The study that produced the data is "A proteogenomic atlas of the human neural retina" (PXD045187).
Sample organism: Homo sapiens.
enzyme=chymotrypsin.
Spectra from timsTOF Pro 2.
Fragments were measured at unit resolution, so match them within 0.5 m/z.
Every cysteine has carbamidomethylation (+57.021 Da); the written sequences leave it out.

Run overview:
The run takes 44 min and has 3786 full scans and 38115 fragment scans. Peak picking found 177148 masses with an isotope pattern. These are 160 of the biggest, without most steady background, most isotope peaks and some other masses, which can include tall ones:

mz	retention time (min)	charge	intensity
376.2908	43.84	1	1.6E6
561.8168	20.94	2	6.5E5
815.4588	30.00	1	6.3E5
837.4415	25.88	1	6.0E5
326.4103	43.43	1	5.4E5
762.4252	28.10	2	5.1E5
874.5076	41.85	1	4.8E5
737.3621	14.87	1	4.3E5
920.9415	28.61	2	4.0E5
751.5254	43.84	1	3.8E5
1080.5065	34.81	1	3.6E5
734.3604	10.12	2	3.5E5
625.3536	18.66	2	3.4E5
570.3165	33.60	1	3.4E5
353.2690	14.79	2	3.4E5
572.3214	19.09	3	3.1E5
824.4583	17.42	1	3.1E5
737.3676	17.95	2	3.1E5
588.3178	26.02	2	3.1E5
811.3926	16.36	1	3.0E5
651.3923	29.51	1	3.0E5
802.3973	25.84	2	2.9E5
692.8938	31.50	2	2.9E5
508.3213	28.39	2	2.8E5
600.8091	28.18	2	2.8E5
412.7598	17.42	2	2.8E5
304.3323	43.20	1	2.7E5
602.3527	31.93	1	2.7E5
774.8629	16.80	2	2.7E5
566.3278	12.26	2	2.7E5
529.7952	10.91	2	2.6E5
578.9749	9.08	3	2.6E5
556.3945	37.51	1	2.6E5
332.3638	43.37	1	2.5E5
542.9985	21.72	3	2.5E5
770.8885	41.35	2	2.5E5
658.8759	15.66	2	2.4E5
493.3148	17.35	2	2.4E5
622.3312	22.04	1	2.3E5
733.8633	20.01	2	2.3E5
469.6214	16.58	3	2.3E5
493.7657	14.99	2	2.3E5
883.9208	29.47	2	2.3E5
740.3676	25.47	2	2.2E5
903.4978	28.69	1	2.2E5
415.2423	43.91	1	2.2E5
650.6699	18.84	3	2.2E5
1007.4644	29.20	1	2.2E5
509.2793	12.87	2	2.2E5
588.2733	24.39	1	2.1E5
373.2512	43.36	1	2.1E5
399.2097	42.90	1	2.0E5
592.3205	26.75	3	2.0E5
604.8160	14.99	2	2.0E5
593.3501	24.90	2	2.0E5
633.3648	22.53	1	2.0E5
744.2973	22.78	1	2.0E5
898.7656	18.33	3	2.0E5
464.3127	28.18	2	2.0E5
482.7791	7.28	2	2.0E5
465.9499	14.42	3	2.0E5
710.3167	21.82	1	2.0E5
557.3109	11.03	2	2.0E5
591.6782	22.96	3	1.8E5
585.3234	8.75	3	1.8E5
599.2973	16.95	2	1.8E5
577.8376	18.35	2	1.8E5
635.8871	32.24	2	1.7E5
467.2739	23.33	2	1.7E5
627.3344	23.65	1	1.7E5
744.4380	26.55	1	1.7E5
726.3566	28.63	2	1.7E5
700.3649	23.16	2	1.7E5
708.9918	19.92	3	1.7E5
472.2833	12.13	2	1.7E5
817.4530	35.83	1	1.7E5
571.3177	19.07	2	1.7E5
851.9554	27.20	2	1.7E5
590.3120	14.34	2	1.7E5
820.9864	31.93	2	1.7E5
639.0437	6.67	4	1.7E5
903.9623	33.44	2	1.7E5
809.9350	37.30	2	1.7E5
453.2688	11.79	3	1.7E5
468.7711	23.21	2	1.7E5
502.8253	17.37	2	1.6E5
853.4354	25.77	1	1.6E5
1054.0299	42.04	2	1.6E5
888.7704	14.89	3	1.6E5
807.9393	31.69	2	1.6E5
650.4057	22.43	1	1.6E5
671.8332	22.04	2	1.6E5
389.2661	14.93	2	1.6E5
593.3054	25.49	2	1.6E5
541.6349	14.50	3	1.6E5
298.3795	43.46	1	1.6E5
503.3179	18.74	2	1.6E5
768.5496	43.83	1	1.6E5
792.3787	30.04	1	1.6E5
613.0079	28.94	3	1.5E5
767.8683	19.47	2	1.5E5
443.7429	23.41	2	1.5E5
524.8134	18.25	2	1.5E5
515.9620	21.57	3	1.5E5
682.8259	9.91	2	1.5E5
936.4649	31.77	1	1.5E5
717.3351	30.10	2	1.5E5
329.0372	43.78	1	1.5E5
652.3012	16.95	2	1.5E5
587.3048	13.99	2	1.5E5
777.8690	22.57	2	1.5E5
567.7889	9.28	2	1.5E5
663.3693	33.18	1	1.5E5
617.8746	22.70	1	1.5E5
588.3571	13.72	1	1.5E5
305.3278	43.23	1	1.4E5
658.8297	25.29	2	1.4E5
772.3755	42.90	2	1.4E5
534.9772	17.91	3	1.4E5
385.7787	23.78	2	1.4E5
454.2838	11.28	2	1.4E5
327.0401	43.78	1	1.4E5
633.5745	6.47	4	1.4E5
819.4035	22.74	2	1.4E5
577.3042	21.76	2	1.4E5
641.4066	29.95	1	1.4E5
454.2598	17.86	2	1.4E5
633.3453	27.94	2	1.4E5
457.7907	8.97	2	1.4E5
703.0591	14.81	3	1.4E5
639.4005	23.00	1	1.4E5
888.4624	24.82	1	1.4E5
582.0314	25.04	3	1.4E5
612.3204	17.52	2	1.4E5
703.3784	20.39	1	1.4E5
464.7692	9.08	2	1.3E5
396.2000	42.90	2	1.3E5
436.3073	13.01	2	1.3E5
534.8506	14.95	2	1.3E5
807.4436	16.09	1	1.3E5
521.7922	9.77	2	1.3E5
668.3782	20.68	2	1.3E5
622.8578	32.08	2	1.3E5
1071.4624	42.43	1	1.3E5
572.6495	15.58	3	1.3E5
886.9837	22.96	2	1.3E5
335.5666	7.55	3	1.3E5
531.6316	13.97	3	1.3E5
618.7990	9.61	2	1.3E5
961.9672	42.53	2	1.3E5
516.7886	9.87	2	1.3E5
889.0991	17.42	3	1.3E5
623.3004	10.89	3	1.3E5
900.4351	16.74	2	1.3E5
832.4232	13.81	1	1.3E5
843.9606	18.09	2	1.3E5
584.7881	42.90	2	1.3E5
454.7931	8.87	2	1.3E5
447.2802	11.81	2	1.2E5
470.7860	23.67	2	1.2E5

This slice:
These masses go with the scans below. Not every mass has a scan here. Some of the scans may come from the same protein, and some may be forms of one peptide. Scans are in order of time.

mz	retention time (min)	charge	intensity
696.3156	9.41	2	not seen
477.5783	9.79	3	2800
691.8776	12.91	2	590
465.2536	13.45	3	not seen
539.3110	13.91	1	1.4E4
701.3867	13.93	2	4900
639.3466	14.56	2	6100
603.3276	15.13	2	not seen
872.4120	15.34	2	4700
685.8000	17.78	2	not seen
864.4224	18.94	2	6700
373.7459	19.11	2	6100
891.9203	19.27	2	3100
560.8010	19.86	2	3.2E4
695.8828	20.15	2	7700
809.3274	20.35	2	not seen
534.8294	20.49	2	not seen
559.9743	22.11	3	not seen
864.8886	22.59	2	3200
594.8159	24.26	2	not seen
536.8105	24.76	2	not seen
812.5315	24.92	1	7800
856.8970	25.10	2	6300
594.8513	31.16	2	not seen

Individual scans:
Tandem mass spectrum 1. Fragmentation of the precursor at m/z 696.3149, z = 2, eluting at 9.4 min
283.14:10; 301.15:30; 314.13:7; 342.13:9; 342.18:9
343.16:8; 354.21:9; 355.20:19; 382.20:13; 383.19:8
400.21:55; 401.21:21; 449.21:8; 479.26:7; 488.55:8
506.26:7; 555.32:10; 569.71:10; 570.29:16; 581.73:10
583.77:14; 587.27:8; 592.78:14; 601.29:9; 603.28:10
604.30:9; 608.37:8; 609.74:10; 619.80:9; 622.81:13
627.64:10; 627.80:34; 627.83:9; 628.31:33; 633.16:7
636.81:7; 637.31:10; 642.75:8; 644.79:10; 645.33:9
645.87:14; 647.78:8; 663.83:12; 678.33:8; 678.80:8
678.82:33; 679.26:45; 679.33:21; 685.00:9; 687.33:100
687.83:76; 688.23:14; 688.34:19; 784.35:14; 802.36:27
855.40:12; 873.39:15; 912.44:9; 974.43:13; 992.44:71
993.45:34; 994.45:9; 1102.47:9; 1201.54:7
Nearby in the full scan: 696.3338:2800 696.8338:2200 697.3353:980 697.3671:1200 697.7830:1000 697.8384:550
ID: QDGVPKTEGDSSAT
Reliability: 0.90
From: Ankyrin-2 (ANK2, Q01484)
Annotated peaks: precursor-H2O++ at 687.33, y10 at 992.44, b4 at 400.21, y10 M+1 at 993.45, b3 at 301.15, b4 M+1 at 401.21, b4-H2O at 382.20, y10-H2O at 974.43, b8 at 855.40, b3-H2O at 283.14, b9 at 912.44, b6-NH3 at 608.37, b12 at 1201.54, b13++ at 636.81, b5-H2O at 479.26

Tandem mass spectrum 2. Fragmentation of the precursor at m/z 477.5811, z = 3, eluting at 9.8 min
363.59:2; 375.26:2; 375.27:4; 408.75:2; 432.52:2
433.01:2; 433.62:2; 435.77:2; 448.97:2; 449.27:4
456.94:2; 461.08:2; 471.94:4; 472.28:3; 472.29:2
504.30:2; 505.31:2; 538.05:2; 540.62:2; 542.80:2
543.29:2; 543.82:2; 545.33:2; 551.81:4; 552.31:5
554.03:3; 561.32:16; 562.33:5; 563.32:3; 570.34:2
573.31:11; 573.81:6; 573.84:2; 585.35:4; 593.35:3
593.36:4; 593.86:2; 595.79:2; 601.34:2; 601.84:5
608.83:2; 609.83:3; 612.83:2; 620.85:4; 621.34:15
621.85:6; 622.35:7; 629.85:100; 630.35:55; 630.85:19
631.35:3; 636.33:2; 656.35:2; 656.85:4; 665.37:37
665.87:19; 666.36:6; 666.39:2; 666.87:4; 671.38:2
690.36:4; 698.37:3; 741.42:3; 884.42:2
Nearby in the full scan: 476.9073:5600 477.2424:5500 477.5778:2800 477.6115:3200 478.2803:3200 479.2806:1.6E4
ID: TAGVRQQEGESRL
Reliability: 0.99
From: L-lactate dehydrogenase B chain (LDHB, P07195)
Annotated peaks: y11++ at 629.85, y12++ at 665.37, y5 at 561.32, y5 M+1 at 562.33, y6 at 690.36, y3 at 375.27, b7 at 741.42

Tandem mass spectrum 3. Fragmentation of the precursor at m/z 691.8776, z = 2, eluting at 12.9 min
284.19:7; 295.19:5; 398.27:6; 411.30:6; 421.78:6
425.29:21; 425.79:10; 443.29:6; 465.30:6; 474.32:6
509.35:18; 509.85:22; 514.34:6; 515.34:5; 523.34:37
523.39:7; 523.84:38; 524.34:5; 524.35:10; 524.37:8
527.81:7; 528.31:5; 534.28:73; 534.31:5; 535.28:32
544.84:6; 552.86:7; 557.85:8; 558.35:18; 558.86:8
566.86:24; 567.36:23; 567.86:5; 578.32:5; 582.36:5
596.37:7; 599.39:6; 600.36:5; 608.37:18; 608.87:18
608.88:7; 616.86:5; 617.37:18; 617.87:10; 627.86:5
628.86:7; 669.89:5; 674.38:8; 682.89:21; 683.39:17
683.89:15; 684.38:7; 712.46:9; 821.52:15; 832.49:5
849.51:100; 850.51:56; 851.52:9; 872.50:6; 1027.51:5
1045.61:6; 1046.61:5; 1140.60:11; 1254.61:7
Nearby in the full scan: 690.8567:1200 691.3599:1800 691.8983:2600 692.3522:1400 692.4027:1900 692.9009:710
ID: KNLSRIHPVSTM
Reliability: 0.99
From: L-lactate dehydrogenase B chain (LDHB, P07195)
Annotated peaks: b7 at 849.51, y5 at 534.28, b7 M+1 at 850.51, b9++ at 523.34, b10++ at 566.86, b4-H2O at 425.29, precursor-H2O++ at 682.89, b11++ at 617.37, a7 at 821.52, y10 at 1140.60, b6 at 712.46, y11 at 1254.61, b4 at 443.29, b9 at 1045.61, b5 at 599.39, b5-NH3 at 582.36, b7-NH3 at 832.49, y11++ at 627.86

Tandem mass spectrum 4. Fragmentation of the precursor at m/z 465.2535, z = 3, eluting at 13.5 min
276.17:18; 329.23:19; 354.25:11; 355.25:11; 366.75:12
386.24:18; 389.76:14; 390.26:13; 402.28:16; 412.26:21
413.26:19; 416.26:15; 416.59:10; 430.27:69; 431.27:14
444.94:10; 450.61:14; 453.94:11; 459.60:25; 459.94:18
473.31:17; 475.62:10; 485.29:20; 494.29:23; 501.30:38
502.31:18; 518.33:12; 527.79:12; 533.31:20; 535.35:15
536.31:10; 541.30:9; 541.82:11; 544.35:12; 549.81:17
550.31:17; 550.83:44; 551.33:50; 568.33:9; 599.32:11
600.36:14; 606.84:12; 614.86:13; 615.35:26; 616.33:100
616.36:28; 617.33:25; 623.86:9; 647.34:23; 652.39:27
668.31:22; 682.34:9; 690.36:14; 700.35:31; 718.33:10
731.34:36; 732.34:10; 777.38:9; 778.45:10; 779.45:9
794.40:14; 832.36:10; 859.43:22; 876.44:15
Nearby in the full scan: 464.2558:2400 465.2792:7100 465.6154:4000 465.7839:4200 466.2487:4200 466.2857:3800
ID: RTATADDKKLQF
Reliability: 0.99
From: Transcription factor BTF3 (BTF3, P20290)
Annotated peaks: b6 at 616.33, b4 or b8++ at 430.27, b10++ at 550.83, b5 at 501.30, b7 at 731.34, b9++ at 494.29, b8 at 859.43, b4-H2O at 412.26, y9++ at 533.31, b3 at 329.23, y2-H2O at 276.17, y4 at 535.35, y6++ at 389.76, b11++ at 614.86, y4-NH3 at 518.33, b7 M+1 at 732.34, y6 at 778.45

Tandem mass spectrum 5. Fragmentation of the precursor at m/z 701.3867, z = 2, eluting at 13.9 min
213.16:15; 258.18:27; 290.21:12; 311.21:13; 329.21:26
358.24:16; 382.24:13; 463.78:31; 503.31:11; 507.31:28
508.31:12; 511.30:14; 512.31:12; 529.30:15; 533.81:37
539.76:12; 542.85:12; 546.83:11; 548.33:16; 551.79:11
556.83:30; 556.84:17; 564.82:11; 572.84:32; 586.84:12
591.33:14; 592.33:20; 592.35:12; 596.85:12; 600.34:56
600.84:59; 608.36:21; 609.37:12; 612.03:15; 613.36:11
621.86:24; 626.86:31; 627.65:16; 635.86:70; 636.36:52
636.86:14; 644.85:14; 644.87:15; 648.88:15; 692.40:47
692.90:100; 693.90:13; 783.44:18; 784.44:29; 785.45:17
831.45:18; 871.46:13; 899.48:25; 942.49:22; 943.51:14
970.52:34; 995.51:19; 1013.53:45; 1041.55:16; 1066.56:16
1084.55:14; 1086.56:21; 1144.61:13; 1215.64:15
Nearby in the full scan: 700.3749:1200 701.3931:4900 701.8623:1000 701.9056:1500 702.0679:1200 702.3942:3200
ID: SVAAGGKKAEAAASAL
Reliability: 0.99
From: Charged multivesicular body protein 2a (CHMP2A, O43633)
Annotated peaks: b15++ at 635.86, b14++ at 600.34, precursor-H2O++ at 692.40, b11 at 970.52, y13++ at 572.84, b3 at 258.18, b4 at 329.21, b10 at 899.48, y10-NH3 or a11 at 942.49, y14++ at 608.36, y9 at 831.45, a5 at 358.24, b12 at 1041.55, y14 at 1215.64, b4-H2O at 311.21, y13 at 1144.61, a10 at 871.46, y3 at 290.21, y6 at 503.31

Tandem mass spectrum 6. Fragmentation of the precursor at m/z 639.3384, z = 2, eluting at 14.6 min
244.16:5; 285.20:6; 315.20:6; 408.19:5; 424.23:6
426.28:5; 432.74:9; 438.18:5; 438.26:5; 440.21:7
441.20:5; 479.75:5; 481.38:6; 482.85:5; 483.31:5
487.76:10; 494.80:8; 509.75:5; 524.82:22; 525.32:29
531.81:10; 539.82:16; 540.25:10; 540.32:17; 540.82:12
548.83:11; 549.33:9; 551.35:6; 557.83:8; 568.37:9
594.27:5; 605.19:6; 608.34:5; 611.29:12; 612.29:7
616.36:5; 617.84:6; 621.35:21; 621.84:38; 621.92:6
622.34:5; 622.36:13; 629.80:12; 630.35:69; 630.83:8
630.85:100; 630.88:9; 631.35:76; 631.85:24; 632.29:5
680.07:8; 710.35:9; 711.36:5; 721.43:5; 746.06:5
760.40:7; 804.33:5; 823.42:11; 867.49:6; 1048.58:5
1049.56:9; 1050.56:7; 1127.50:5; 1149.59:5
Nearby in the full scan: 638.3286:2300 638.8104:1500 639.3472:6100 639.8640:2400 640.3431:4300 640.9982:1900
ID: QTPKIVADKDY
Reliability: 0.99
From: L-lactate dehydrogenase B chain (LDHB, P07195)
Annotated peaks: precursor-H2O++ at 630.35, y9++ at 524.82, y4 at 540.32, y5 at 611.29, b10++ at 548.83, y7 at 823.42, y6 at 710.35, b5 at 568.37, b5-NH3 at 551.35, y9 at 1048.58, y6 M+1 at 711.36, y5-NH3 at 594.27, y10 at 1149.59, b4-NH3 at 438.26, y3-NH3 at 408.19, b7-NH3 at 721.43

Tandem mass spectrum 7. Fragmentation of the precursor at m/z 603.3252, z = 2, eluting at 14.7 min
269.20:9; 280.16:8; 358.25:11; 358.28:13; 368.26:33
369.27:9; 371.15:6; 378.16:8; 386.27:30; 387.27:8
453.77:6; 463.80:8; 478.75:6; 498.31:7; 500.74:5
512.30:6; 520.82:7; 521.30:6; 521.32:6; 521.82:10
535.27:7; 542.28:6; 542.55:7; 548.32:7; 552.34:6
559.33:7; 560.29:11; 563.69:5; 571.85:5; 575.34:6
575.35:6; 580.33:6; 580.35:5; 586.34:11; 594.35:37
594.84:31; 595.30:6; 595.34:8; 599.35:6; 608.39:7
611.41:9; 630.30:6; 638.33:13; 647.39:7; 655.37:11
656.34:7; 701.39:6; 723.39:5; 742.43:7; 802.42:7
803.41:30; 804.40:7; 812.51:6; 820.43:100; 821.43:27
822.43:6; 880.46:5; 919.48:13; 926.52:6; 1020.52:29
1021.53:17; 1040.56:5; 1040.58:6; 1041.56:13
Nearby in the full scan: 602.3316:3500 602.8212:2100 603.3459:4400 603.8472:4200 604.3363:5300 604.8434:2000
ID: GKTVPKTVDNF
Reliability: 0.99
From: Peptidyl-prolyl cis-trans isomerase B (PPIB, P23284)
Annotated peaks: y7 at 820.43, precursor-H2O++ at 594.35, b4-H2O at 368.26, b4 at 386.27, y7-NH3 at 803.41, y9 at 1020.52, y7 M+1 at 821.43, y9 M+1 at 1021.53, y8 at 919.48, a4 at 358.28, b6 at 611.41, b3-H2O at 269.20, b4 M+1 at 387.27, b9++ at 463.80, y3-NH3 at 378.16, y2 at 280.16, y7-NH3 M+1 at 804.40, y7-H2O at 802.42, b9 at 926.52, b10 at 1040.58, y6 at 723.39

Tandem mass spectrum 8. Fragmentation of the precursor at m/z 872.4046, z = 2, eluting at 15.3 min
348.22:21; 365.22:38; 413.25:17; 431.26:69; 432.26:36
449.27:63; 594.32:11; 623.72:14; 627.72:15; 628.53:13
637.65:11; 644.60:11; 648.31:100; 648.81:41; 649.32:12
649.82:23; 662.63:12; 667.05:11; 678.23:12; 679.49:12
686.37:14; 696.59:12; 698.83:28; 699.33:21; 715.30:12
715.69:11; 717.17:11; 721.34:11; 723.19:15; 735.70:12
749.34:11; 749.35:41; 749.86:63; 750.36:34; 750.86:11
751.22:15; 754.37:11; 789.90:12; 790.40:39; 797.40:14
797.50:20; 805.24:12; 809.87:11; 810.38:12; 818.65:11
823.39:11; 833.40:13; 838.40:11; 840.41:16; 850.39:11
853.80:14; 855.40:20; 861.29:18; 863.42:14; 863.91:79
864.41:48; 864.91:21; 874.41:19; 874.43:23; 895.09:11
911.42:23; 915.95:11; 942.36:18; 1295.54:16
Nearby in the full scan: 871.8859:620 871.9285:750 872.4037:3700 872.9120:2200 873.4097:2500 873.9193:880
ID: FVTTPGTETSETQKAM[+15.9949]
Reliability: 0.99
From: Ankyrin-2 (ANK2, Q01484)
Annotated peaks: y12++ at 648.31, b4-H2O at 431.26, b4 at 449.27, y14++ at 749.35, y3 at 365.22, y13++ at 698.83, y8 at 911.42, b3 at 348.22, y12 at 1295.54, y6 at 723.19, b7-H2O at 686.37, precursor-H2O++ at 863.42, b8 at 833.40, y7 at 810.38, y5 at 594.32

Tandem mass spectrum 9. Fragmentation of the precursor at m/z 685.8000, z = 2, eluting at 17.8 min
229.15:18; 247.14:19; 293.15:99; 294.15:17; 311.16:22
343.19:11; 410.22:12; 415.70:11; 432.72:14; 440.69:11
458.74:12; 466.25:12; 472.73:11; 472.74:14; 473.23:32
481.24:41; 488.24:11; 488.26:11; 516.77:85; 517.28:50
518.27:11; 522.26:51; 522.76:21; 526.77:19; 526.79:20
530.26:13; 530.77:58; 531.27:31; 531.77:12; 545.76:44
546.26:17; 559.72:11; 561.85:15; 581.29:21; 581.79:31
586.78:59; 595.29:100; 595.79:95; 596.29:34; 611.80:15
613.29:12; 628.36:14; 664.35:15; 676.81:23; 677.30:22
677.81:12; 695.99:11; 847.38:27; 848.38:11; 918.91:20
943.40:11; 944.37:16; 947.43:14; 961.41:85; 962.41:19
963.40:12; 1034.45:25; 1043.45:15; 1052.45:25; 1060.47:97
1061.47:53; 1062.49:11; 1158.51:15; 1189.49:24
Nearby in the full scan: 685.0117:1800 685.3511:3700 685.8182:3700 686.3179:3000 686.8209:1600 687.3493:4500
ID: GGGFNERENVEY
Reliability: 0.99
From: Zinc finger Ran-binding domain-containing protein 2 (ZRANB2, O95218)
Annotated peaks: b11++ at 595.29, y2-H2O at 293.15, b10 at 1060.47, b9 at 961.41, b10++ at 530.77, b10 M+1 at 1061.47, b9++ at 481.24, b8 at 847.38, y8 at 1052.45, y8-H2O at 1034.45, b11 at 1189.49, precursor-H2O++ at 676.81, y2 at 311.16, y8++ at 526.79, b9 M+1 at 962.41, b9-NH3 at 944.37, b10-NH3 at 1043.45, y3 at 410.22, b8 M+1 at 848.38, b9-H2O at 943.40

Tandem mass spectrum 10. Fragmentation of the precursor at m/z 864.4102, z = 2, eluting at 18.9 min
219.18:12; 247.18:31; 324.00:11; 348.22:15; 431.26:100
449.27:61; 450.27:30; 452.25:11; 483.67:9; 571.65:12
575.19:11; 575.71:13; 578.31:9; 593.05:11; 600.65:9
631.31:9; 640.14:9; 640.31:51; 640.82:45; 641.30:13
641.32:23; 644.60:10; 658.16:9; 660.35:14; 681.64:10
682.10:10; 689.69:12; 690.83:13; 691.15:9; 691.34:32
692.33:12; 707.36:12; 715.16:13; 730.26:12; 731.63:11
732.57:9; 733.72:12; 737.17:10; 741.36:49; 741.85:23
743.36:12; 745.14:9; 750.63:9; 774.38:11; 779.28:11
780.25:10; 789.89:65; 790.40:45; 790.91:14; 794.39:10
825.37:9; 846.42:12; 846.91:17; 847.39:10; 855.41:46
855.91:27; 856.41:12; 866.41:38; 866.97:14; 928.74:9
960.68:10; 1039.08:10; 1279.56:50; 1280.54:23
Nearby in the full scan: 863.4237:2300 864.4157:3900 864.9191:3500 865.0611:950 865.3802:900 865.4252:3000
Against scan 8, this peptide measures about 15.99 Da lighter. Shared peaks include that scan's b3 and b4. Moved by the same mass, divided by the ion's charge: that scan's y5 to 578.31, y6 to 707.36, y7 to 794.39, y12 to 1279.56, y12++ to 640.31.
ID: FVTTPGTETSETQKAM
Reliability: 0.98
From: Ankyrin-2 (ANK2, Q01484)
Annotated peaks: b4-H2O at 431.26, b15++ at 789.89, b4 at 449.27, y12++ at 640.31, y12 at 1279.56, y14++ at 741.36, precursor-H2O++ at 855.41, b2 at 247.18, y12 M+1 at 1280.54, b3 at 348.22, y13++ at 690.83, y6 at 707.36, a2 at 219.18, y7 at 794.39, y5 at 578.31

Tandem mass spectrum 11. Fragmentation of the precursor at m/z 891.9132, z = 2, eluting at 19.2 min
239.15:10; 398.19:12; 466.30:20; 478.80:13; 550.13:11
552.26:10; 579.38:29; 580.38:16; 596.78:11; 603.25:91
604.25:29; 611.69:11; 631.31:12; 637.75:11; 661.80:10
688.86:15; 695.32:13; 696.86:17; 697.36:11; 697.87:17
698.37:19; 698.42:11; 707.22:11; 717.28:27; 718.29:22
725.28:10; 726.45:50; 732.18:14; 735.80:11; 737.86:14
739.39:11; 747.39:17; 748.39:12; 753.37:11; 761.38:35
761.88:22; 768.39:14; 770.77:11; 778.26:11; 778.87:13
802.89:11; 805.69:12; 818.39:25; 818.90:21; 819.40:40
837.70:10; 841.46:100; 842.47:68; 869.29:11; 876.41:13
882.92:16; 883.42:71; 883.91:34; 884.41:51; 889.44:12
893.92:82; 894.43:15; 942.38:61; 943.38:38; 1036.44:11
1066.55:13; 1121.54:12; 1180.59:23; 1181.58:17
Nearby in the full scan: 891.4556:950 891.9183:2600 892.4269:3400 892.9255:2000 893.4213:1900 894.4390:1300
ID: THVKIFDPQNPDENE
Reliability: 0.99
From: Crk-like protein (CRKL, P46109)
Annotated peaks: b7 at 841.46, y5 at 603.25, b7 M+1 at 842.47, y8 at 942.38, b6 at 726.45, y8 M+1 at 943.38, b13++ at 761.38, y5 M+1 at 604.25, b5 at 579.38, y6 at 717.28, b10 at 1180.59, b4 at 466.30, a6 at 698.37, b10 M+1 at 1181.58, precursor-H2O++ at 882.92, b9 at 1066.55, b2 at 239.15

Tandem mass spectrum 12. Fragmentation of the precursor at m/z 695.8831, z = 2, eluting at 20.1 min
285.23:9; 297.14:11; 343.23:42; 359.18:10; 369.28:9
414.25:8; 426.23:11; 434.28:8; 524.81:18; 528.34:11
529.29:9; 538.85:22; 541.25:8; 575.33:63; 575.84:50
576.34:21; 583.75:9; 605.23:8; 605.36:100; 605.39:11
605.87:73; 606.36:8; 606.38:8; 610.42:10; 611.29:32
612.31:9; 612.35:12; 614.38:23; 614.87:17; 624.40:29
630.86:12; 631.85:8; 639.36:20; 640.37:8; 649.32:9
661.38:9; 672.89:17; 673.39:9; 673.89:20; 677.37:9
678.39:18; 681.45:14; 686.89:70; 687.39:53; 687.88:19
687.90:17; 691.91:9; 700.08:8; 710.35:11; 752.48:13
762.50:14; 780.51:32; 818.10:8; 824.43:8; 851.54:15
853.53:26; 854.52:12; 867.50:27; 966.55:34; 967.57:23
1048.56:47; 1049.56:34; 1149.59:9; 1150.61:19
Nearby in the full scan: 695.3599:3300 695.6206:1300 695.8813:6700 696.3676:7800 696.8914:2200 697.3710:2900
Against scan 6, the neutral mass is about 113.09 Da heavier. The peaks in common include scan 6's y5, y6, y9, y9++ and y10. Moved by the same mass, divided by the ion's charge: that scan's b5 to 681.45 (b6 here), b10++ to 605.36 (b11++ here).
ID: LQTPKIVADKDY
Reliability: 0.99
From: L-lactate dehydrogenase B chain (LDHB, P07195)
Annotated peaks: b11++ at 605.36, precursor-H2O++ at 686.89, y10++ at 575.33, y9 at 1048.56, b3 at 343.23, b9 at 966.55, y9 M+1 at 1049.56, b7 at 780.51, y5 at 611.29, b9 M+1 at 967.57, y11++ at 639.36, y9++ at 524.81, b8 at 851.54, b6 at 681.45, b7-H2O at 762.50, a7 at 752.48, y6 at 710.35, y2 at 297.14, y5 M+1 at 612.31, y10 at 1149.59

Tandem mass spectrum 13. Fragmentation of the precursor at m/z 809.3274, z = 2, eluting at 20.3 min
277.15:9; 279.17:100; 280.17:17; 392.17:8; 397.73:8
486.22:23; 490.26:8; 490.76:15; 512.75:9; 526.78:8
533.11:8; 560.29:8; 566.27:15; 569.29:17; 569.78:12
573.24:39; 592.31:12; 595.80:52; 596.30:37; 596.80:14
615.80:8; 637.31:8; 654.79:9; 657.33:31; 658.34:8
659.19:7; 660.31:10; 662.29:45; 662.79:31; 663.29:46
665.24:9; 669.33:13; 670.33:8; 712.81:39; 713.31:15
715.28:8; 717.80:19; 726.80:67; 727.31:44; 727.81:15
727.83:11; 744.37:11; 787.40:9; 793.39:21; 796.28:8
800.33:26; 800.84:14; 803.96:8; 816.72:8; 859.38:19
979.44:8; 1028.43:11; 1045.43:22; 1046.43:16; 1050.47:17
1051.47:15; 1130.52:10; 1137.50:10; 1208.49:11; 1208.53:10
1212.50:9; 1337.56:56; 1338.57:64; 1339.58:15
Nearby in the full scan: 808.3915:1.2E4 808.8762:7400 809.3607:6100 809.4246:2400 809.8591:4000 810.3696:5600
ID: IEREESDGEYDEF
Reliability: 0.99
From: Zinc finger Ran-binding domain-containing protein 2 (ZRANB2, O95218)
Annotated peaks: b12++ at 726.80, b11++ at 662.29, y4 at 573.24, b5 at 657.33, precursor-H2O++ at 800.33, b9 at 1045.43, b7 at 859.38, b9 M+1 at 1046.43, b10 at 1208.49, b9-NH3 at 1028.43, b6 at 744.37, y2-H2O at 277.15, b5 M+1 at 658.34, y3-H2O at 392.17

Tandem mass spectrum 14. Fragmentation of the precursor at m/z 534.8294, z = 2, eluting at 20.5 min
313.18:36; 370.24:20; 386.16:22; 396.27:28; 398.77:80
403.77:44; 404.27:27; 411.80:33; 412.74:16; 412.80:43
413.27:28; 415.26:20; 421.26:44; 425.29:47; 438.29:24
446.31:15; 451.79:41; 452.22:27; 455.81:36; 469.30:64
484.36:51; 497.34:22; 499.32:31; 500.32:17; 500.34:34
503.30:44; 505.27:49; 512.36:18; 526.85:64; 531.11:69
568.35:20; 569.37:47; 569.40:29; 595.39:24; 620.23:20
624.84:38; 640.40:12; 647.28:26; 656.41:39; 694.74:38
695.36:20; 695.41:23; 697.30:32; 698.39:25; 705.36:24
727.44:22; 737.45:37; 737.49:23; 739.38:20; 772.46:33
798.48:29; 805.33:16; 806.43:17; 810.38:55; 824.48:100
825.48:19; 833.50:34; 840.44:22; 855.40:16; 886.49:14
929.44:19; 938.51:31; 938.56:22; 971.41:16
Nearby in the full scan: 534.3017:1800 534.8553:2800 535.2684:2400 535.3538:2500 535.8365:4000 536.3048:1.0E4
ID: RGKAVGPASIL
Reliability: 0.99
From: Zinc finger Ran-binding domain-containing protein 2 (ZRANB2, O95218)
Annotated peaks: b9 at 824.48, b6 at 569.37, y7 at 656.41, b8 at 737.45, y5 at 500.34, b4-NH3 at 396.27, b4 at 413.27, y8 at 727.44, b9 M+1 at 825.48, b5 at 512.36, b9-H2O at 806.43, y9 at 855.40

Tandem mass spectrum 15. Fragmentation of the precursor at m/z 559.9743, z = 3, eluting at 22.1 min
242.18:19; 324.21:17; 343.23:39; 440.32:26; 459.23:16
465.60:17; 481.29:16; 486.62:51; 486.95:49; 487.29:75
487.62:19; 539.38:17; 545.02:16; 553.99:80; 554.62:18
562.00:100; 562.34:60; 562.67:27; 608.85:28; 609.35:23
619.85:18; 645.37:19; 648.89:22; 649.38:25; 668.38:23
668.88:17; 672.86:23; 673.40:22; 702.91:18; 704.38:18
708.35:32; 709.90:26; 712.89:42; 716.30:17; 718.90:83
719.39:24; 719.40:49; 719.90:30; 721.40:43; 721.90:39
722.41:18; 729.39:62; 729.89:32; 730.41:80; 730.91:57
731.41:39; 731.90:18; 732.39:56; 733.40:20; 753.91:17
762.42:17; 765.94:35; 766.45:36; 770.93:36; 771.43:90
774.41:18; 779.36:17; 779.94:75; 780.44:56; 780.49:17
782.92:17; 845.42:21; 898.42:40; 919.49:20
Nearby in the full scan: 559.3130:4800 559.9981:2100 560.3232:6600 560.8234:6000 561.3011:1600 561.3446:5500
Relative to scan 12, the neutral mass is about 287.15 Da heavier. The peaks in common include that scan's b3. Moved by the same mass, divided by the ion's charge: scan 12's y5 to 898.42 (y8 here), y9++ to 668.38 (y12++ here), y10++ to 718.90 (y13++ here), y11++ to 782.92 (y14++ here).
ID: LQTPKIVADKDYSVT
Reliability: 0.99
From: L-lactate dehydrogenase B chain (LDHB, P07195)
Annotated peaks: y13++ at 718.90, b13++ at 730.41, precursor-H2O+++ at 553.99, b14++ at 779.94, y8 at 898.42, b3 at 343.23, b4 at 440.32, y12++ at 668.38, b2 at 242.18, y11++ at 619.85, y14++ at 782.92

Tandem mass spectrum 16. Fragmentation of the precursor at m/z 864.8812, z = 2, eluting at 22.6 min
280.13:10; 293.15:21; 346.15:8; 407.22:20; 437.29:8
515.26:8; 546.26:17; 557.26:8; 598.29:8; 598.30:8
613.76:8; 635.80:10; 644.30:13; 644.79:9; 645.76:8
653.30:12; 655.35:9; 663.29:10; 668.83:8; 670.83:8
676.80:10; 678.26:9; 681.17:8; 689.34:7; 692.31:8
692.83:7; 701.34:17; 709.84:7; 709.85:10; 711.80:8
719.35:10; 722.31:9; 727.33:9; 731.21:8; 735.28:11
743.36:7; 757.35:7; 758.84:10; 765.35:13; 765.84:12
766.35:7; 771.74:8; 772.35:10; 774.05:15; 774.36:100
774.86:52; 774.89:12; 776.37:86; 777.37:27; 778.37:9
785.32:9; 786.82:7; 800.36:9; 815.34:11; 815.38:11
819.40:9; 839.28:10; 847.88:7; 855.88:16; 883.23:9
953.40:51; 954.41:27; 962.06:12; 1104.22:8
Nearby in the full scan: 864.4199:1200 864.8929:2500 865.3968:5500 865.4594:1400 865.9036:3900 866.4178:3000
ID: SGKM[+15.9949]QDLPEESSLEY
Reliability: 0.99
From: Ankyrin-2 (ANK2, Q01484)
Annotated peaks: b14++ at 774.36, b7 at 776.37, y8 at 953.40, y8 M+1 at 954.41, b7 M+1 at 777.37, y2-H2O at 293.15, precursor-H2O++ at 855.88, b6 at 663.29, y6 at 727.33, y5 at 598.30, b13++ at 709.84

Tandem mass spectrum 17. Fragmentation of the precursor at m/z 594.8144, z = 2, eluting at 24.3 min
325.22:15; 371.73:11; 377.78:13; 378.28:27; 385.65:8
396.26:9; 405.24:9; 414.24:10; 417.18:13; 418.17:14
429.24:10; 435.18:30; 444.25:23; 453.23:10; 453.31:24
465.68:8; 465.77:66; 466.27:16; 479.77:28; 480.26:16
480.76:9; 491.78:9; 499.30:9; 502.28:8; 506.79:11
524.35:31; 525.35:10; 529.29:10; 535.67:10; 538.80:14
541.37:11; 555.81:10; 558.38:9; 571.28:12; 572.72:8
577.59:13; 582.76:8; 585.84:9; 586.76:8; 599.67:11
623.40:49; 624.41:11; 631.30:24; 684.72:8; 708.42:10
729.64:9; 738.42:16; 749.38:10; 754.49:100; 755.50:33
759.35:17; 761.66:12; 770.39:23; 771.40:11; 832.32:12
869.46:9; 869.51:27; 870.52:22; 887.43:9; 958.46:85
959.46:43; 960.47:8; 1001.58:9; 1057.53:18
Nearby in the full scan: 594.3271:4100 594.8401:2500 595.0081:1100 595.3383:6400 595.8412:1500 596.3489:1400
ID: STMDPVQKAVL
Reliability: 0.98
From: Zinc finger protein 385A (ZNF385A, Q96PM9) (or a close relative)
Annotated peaks: y7 at 754.49, b9 at 958.46, b9 M+1 at 959.46, y7 M+1 at 755.50, b4 at 435.18, y8 at 869.51, b6 at 631.30, b10 at 1057.53, b7 at 759.35, y7++ at 377.78, b4-H2O at 417.18, y5-NH3 at 541.37, precursor-H2O++ at 585.84, b8 at 887.43, y5 at 558.38

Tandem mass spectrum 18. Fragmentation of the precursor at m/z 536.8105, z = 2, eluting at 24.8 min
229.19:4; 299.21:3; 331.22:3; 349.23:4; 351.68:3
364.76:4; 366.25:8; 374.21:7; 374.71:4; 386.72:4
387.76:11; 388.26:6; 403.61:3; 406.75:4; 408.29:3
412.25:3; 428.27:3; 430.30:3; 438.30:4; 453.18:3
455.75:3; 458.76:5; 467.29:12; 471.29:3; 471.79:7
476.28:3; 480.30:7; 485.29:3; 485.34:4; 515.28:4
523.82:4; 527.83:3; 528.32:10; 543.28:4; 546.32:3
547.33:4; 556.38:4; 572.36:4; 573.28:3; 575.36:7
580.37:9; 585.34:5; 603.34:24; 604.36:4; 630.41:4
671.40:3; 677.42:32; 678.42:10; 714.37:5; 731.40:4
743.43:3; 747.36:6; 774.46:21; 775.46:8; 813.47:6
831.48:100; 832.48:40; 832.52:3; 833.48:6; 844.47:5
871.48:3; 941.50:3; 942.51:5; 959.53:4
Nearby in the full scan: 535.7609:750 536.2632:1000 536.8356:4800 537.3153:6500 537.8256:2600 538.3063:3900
ID: LQGPPITHPL
Reliability: 0.99
From: Zinc finger protein 385A (ZNF385A, Q96PM9)
Annotated peaks: y8 at 831.48, y8 M+1 at 832.48, y6 at 677.42, y7 at 774.46, y4 at 467.29, y7++ at 387.76, y6 M+1 at 678.42, y5 at 580.37, y3 at 366.25, y7 M+1 at 775.46, y8-H2O at 813.47, y9-NH3 at 942.51, b8 at 844.47, y2 at 229.19, y9 at 959.53, b5-NH3 at 476.28, b3 at 299.21

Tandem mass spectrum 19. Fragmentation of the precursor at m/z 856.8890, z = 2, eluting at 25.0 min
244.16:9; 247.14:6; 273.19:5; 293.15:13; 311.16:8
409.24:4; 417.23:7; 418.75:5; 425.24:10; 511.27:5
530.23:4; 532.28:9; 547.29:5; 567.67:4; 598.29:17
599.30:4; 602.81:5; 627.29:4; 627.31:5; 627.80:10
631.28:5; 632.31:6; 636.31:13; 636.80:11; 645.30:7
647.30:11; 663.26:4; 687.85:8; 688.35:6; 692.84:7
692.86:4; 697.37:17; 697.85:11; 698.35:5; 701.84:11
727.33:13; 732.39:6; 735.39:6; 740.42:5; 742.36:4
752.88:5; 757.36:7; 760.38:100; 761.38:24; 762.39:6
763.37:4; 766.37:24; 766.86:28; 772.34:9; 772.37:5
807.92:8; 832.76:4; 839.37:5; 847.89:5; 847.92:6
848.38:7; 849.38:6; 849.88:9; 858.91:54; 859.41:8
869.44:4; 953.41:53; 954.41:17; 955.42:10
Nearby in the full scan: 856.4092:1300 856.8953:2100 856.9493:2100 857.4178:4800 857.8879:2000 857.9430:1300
Compared with scan 16, the neutral mass is about 15.98 Da lighter. The peaks in common include scan 16's y5, y6 and y8. Moved by the same mass, divided by the ion's charge: scan 16's b6 to 647.30, b7 to 760.38, b13++ to 701.84, b14++ to 766.37.
ID: SGKMQDLPEESSLEY
Reliability: 0.99
From: Ankyrin-2 (ANK2, Q01484)
Annotated peaks: b7 at 760.38, y8 at 953.41, b7 M+1 at 761.38, b14++ at 766.37, y8 M+1 at 954.41, y5 at 598.29, y2-H2O at 293.15, y6 at 727.33, b6 at 647.30, b13++ at 701.84, b5 at 532.28, y2 at 311.16, a7 at 732.39, precursor-H2O++ at 847.92, y4 at 511.27, b3 at 273.19, y5 M+1 at 599.30, b7-H2O at 742.36

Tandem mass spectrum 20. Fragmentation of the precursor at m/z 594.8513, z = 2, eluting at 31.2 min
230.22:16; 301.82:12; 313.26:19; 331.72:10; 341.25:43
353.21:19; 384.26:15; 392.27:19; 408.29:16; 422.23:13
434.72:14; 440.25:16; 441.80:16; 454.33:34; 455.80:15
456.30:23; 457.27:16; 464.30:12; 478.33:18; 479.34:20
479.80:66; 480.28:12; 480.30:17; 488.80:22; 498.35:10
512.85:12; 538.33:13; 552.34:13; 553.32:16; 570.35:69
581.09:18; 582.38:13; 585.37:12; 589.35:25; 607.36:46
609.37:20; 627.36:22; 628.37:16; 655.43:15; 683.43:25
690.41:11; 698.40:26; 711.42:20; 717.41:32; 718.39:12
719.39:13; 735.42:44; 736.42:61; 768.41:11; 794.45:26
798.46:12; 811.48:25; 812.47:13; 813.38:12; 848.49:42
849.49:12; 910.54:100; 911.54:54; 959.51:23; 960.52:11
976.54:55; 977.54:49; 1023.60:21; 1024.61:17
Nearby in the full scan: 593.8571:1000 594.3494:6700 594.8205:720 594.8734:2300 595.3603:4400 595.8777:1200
ID: LVQLQEKALF
Reliability: 0.99
From: Cleavage and polyadenylation specificity factor subunit 5 (NUDT21, O43809)
Annotated peaks: b8 at 910.54, y8 at 976.54, b8 M+1 at 911.54, y5 at 607.36, y6 at 735.42, b3 at 341.25, y7 at 848.49, b4 at 454.33, y5-H2O at 589.35, a6 at 683.43, y8-NH3 at 959.51, y8++ at 488.80, b9 at 1023.60, b6 at 711.42, a3 at 313.26, y4 at 478.33, y9++ at 538.33, b5 at 582.38, y7 M+1 at 849.49, y8-NH3 M+1 at 960.52

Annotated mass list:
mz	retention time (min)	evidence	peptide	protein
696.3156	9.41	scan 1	QDGVPKTEGDSSAT	ANK2
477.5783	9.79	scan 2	TAGVRQQEGESRL	LDHB
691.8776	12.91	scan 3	KNLSRIHPVSTM	LDHB
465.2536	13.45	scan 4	RTATADDKKLQF	BTF3
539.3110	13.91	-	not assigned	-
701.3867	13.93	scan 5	SVAAGGKKAEAAASAL	CHMP2A
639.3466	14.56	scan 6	QTPKIVADKDY	LDHB
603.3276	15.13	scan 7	GKTVPKTVDNF	PPIB
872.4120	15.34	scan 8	FVTTPGTETSETQKAM[+15.9949]	ANK2
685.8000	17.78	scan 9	GGGFNERENVEY	ZRANB2
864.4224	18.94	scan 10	FVTTPGTETSETQKAM	ANK2
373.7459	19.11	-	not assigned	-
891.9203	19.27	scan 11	THVKIFDPQNPDENE	CRKL
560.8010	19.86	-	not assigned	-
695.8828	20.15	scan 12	LQTPKIVADKDY	LDHB
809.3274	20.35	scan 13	IEREESDGEYDEF	ZRANB2
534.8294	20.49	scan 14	RGKAVGPASIL	ZRANB2
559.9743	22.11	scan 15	LQTPKIVADKDYSVT	LDHB
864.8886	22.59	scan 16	SGKM[+15.9949]QDLPEESSLEY	ANK2
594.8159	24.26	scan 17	STMDPVQKAVL	ZNF385A (or a close relative)
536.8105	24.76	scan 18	LQGPPITHPL	ZNF385A
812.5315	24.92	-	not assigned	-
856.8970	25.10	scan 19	SGKMQDLPEESSLEY	ANK2
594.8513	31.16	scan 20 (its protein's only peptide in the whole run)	LVQLQEKALF	NUDT21 (rests on one peptide)

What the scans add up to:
- Scans 1, 8, 10, 16 and 19: 3 peptides of Ankyrin-2 (ANK2, Q01484). These scans cover residues 3725-3738, 3754-3768 and 3773-3788 of its 3957 residues.
- Scans 2, 3, 6, 12 and 15: 5 peptides of L-lactate dehydrogenase B chain (LDHB, P07195). These scans cover residues 73-87, 96-108 and 266-277 of its 334 residues.
- Scans 9, 13 and 14: 3 peptides of Zinc finger Ran-binding domain-containing protein 2 (ZRANB2, O95218). These scans cover residues 103-127 and 135-145 of its 330 residues.
- Scans 17 and 18: 2 peptides of Zinc finger protein 385A (ZNF385A, Q96PM9). These scans cover residues 48-58 and 357-366 of its 386 residues. 1 of the peptides could also come from a close relative.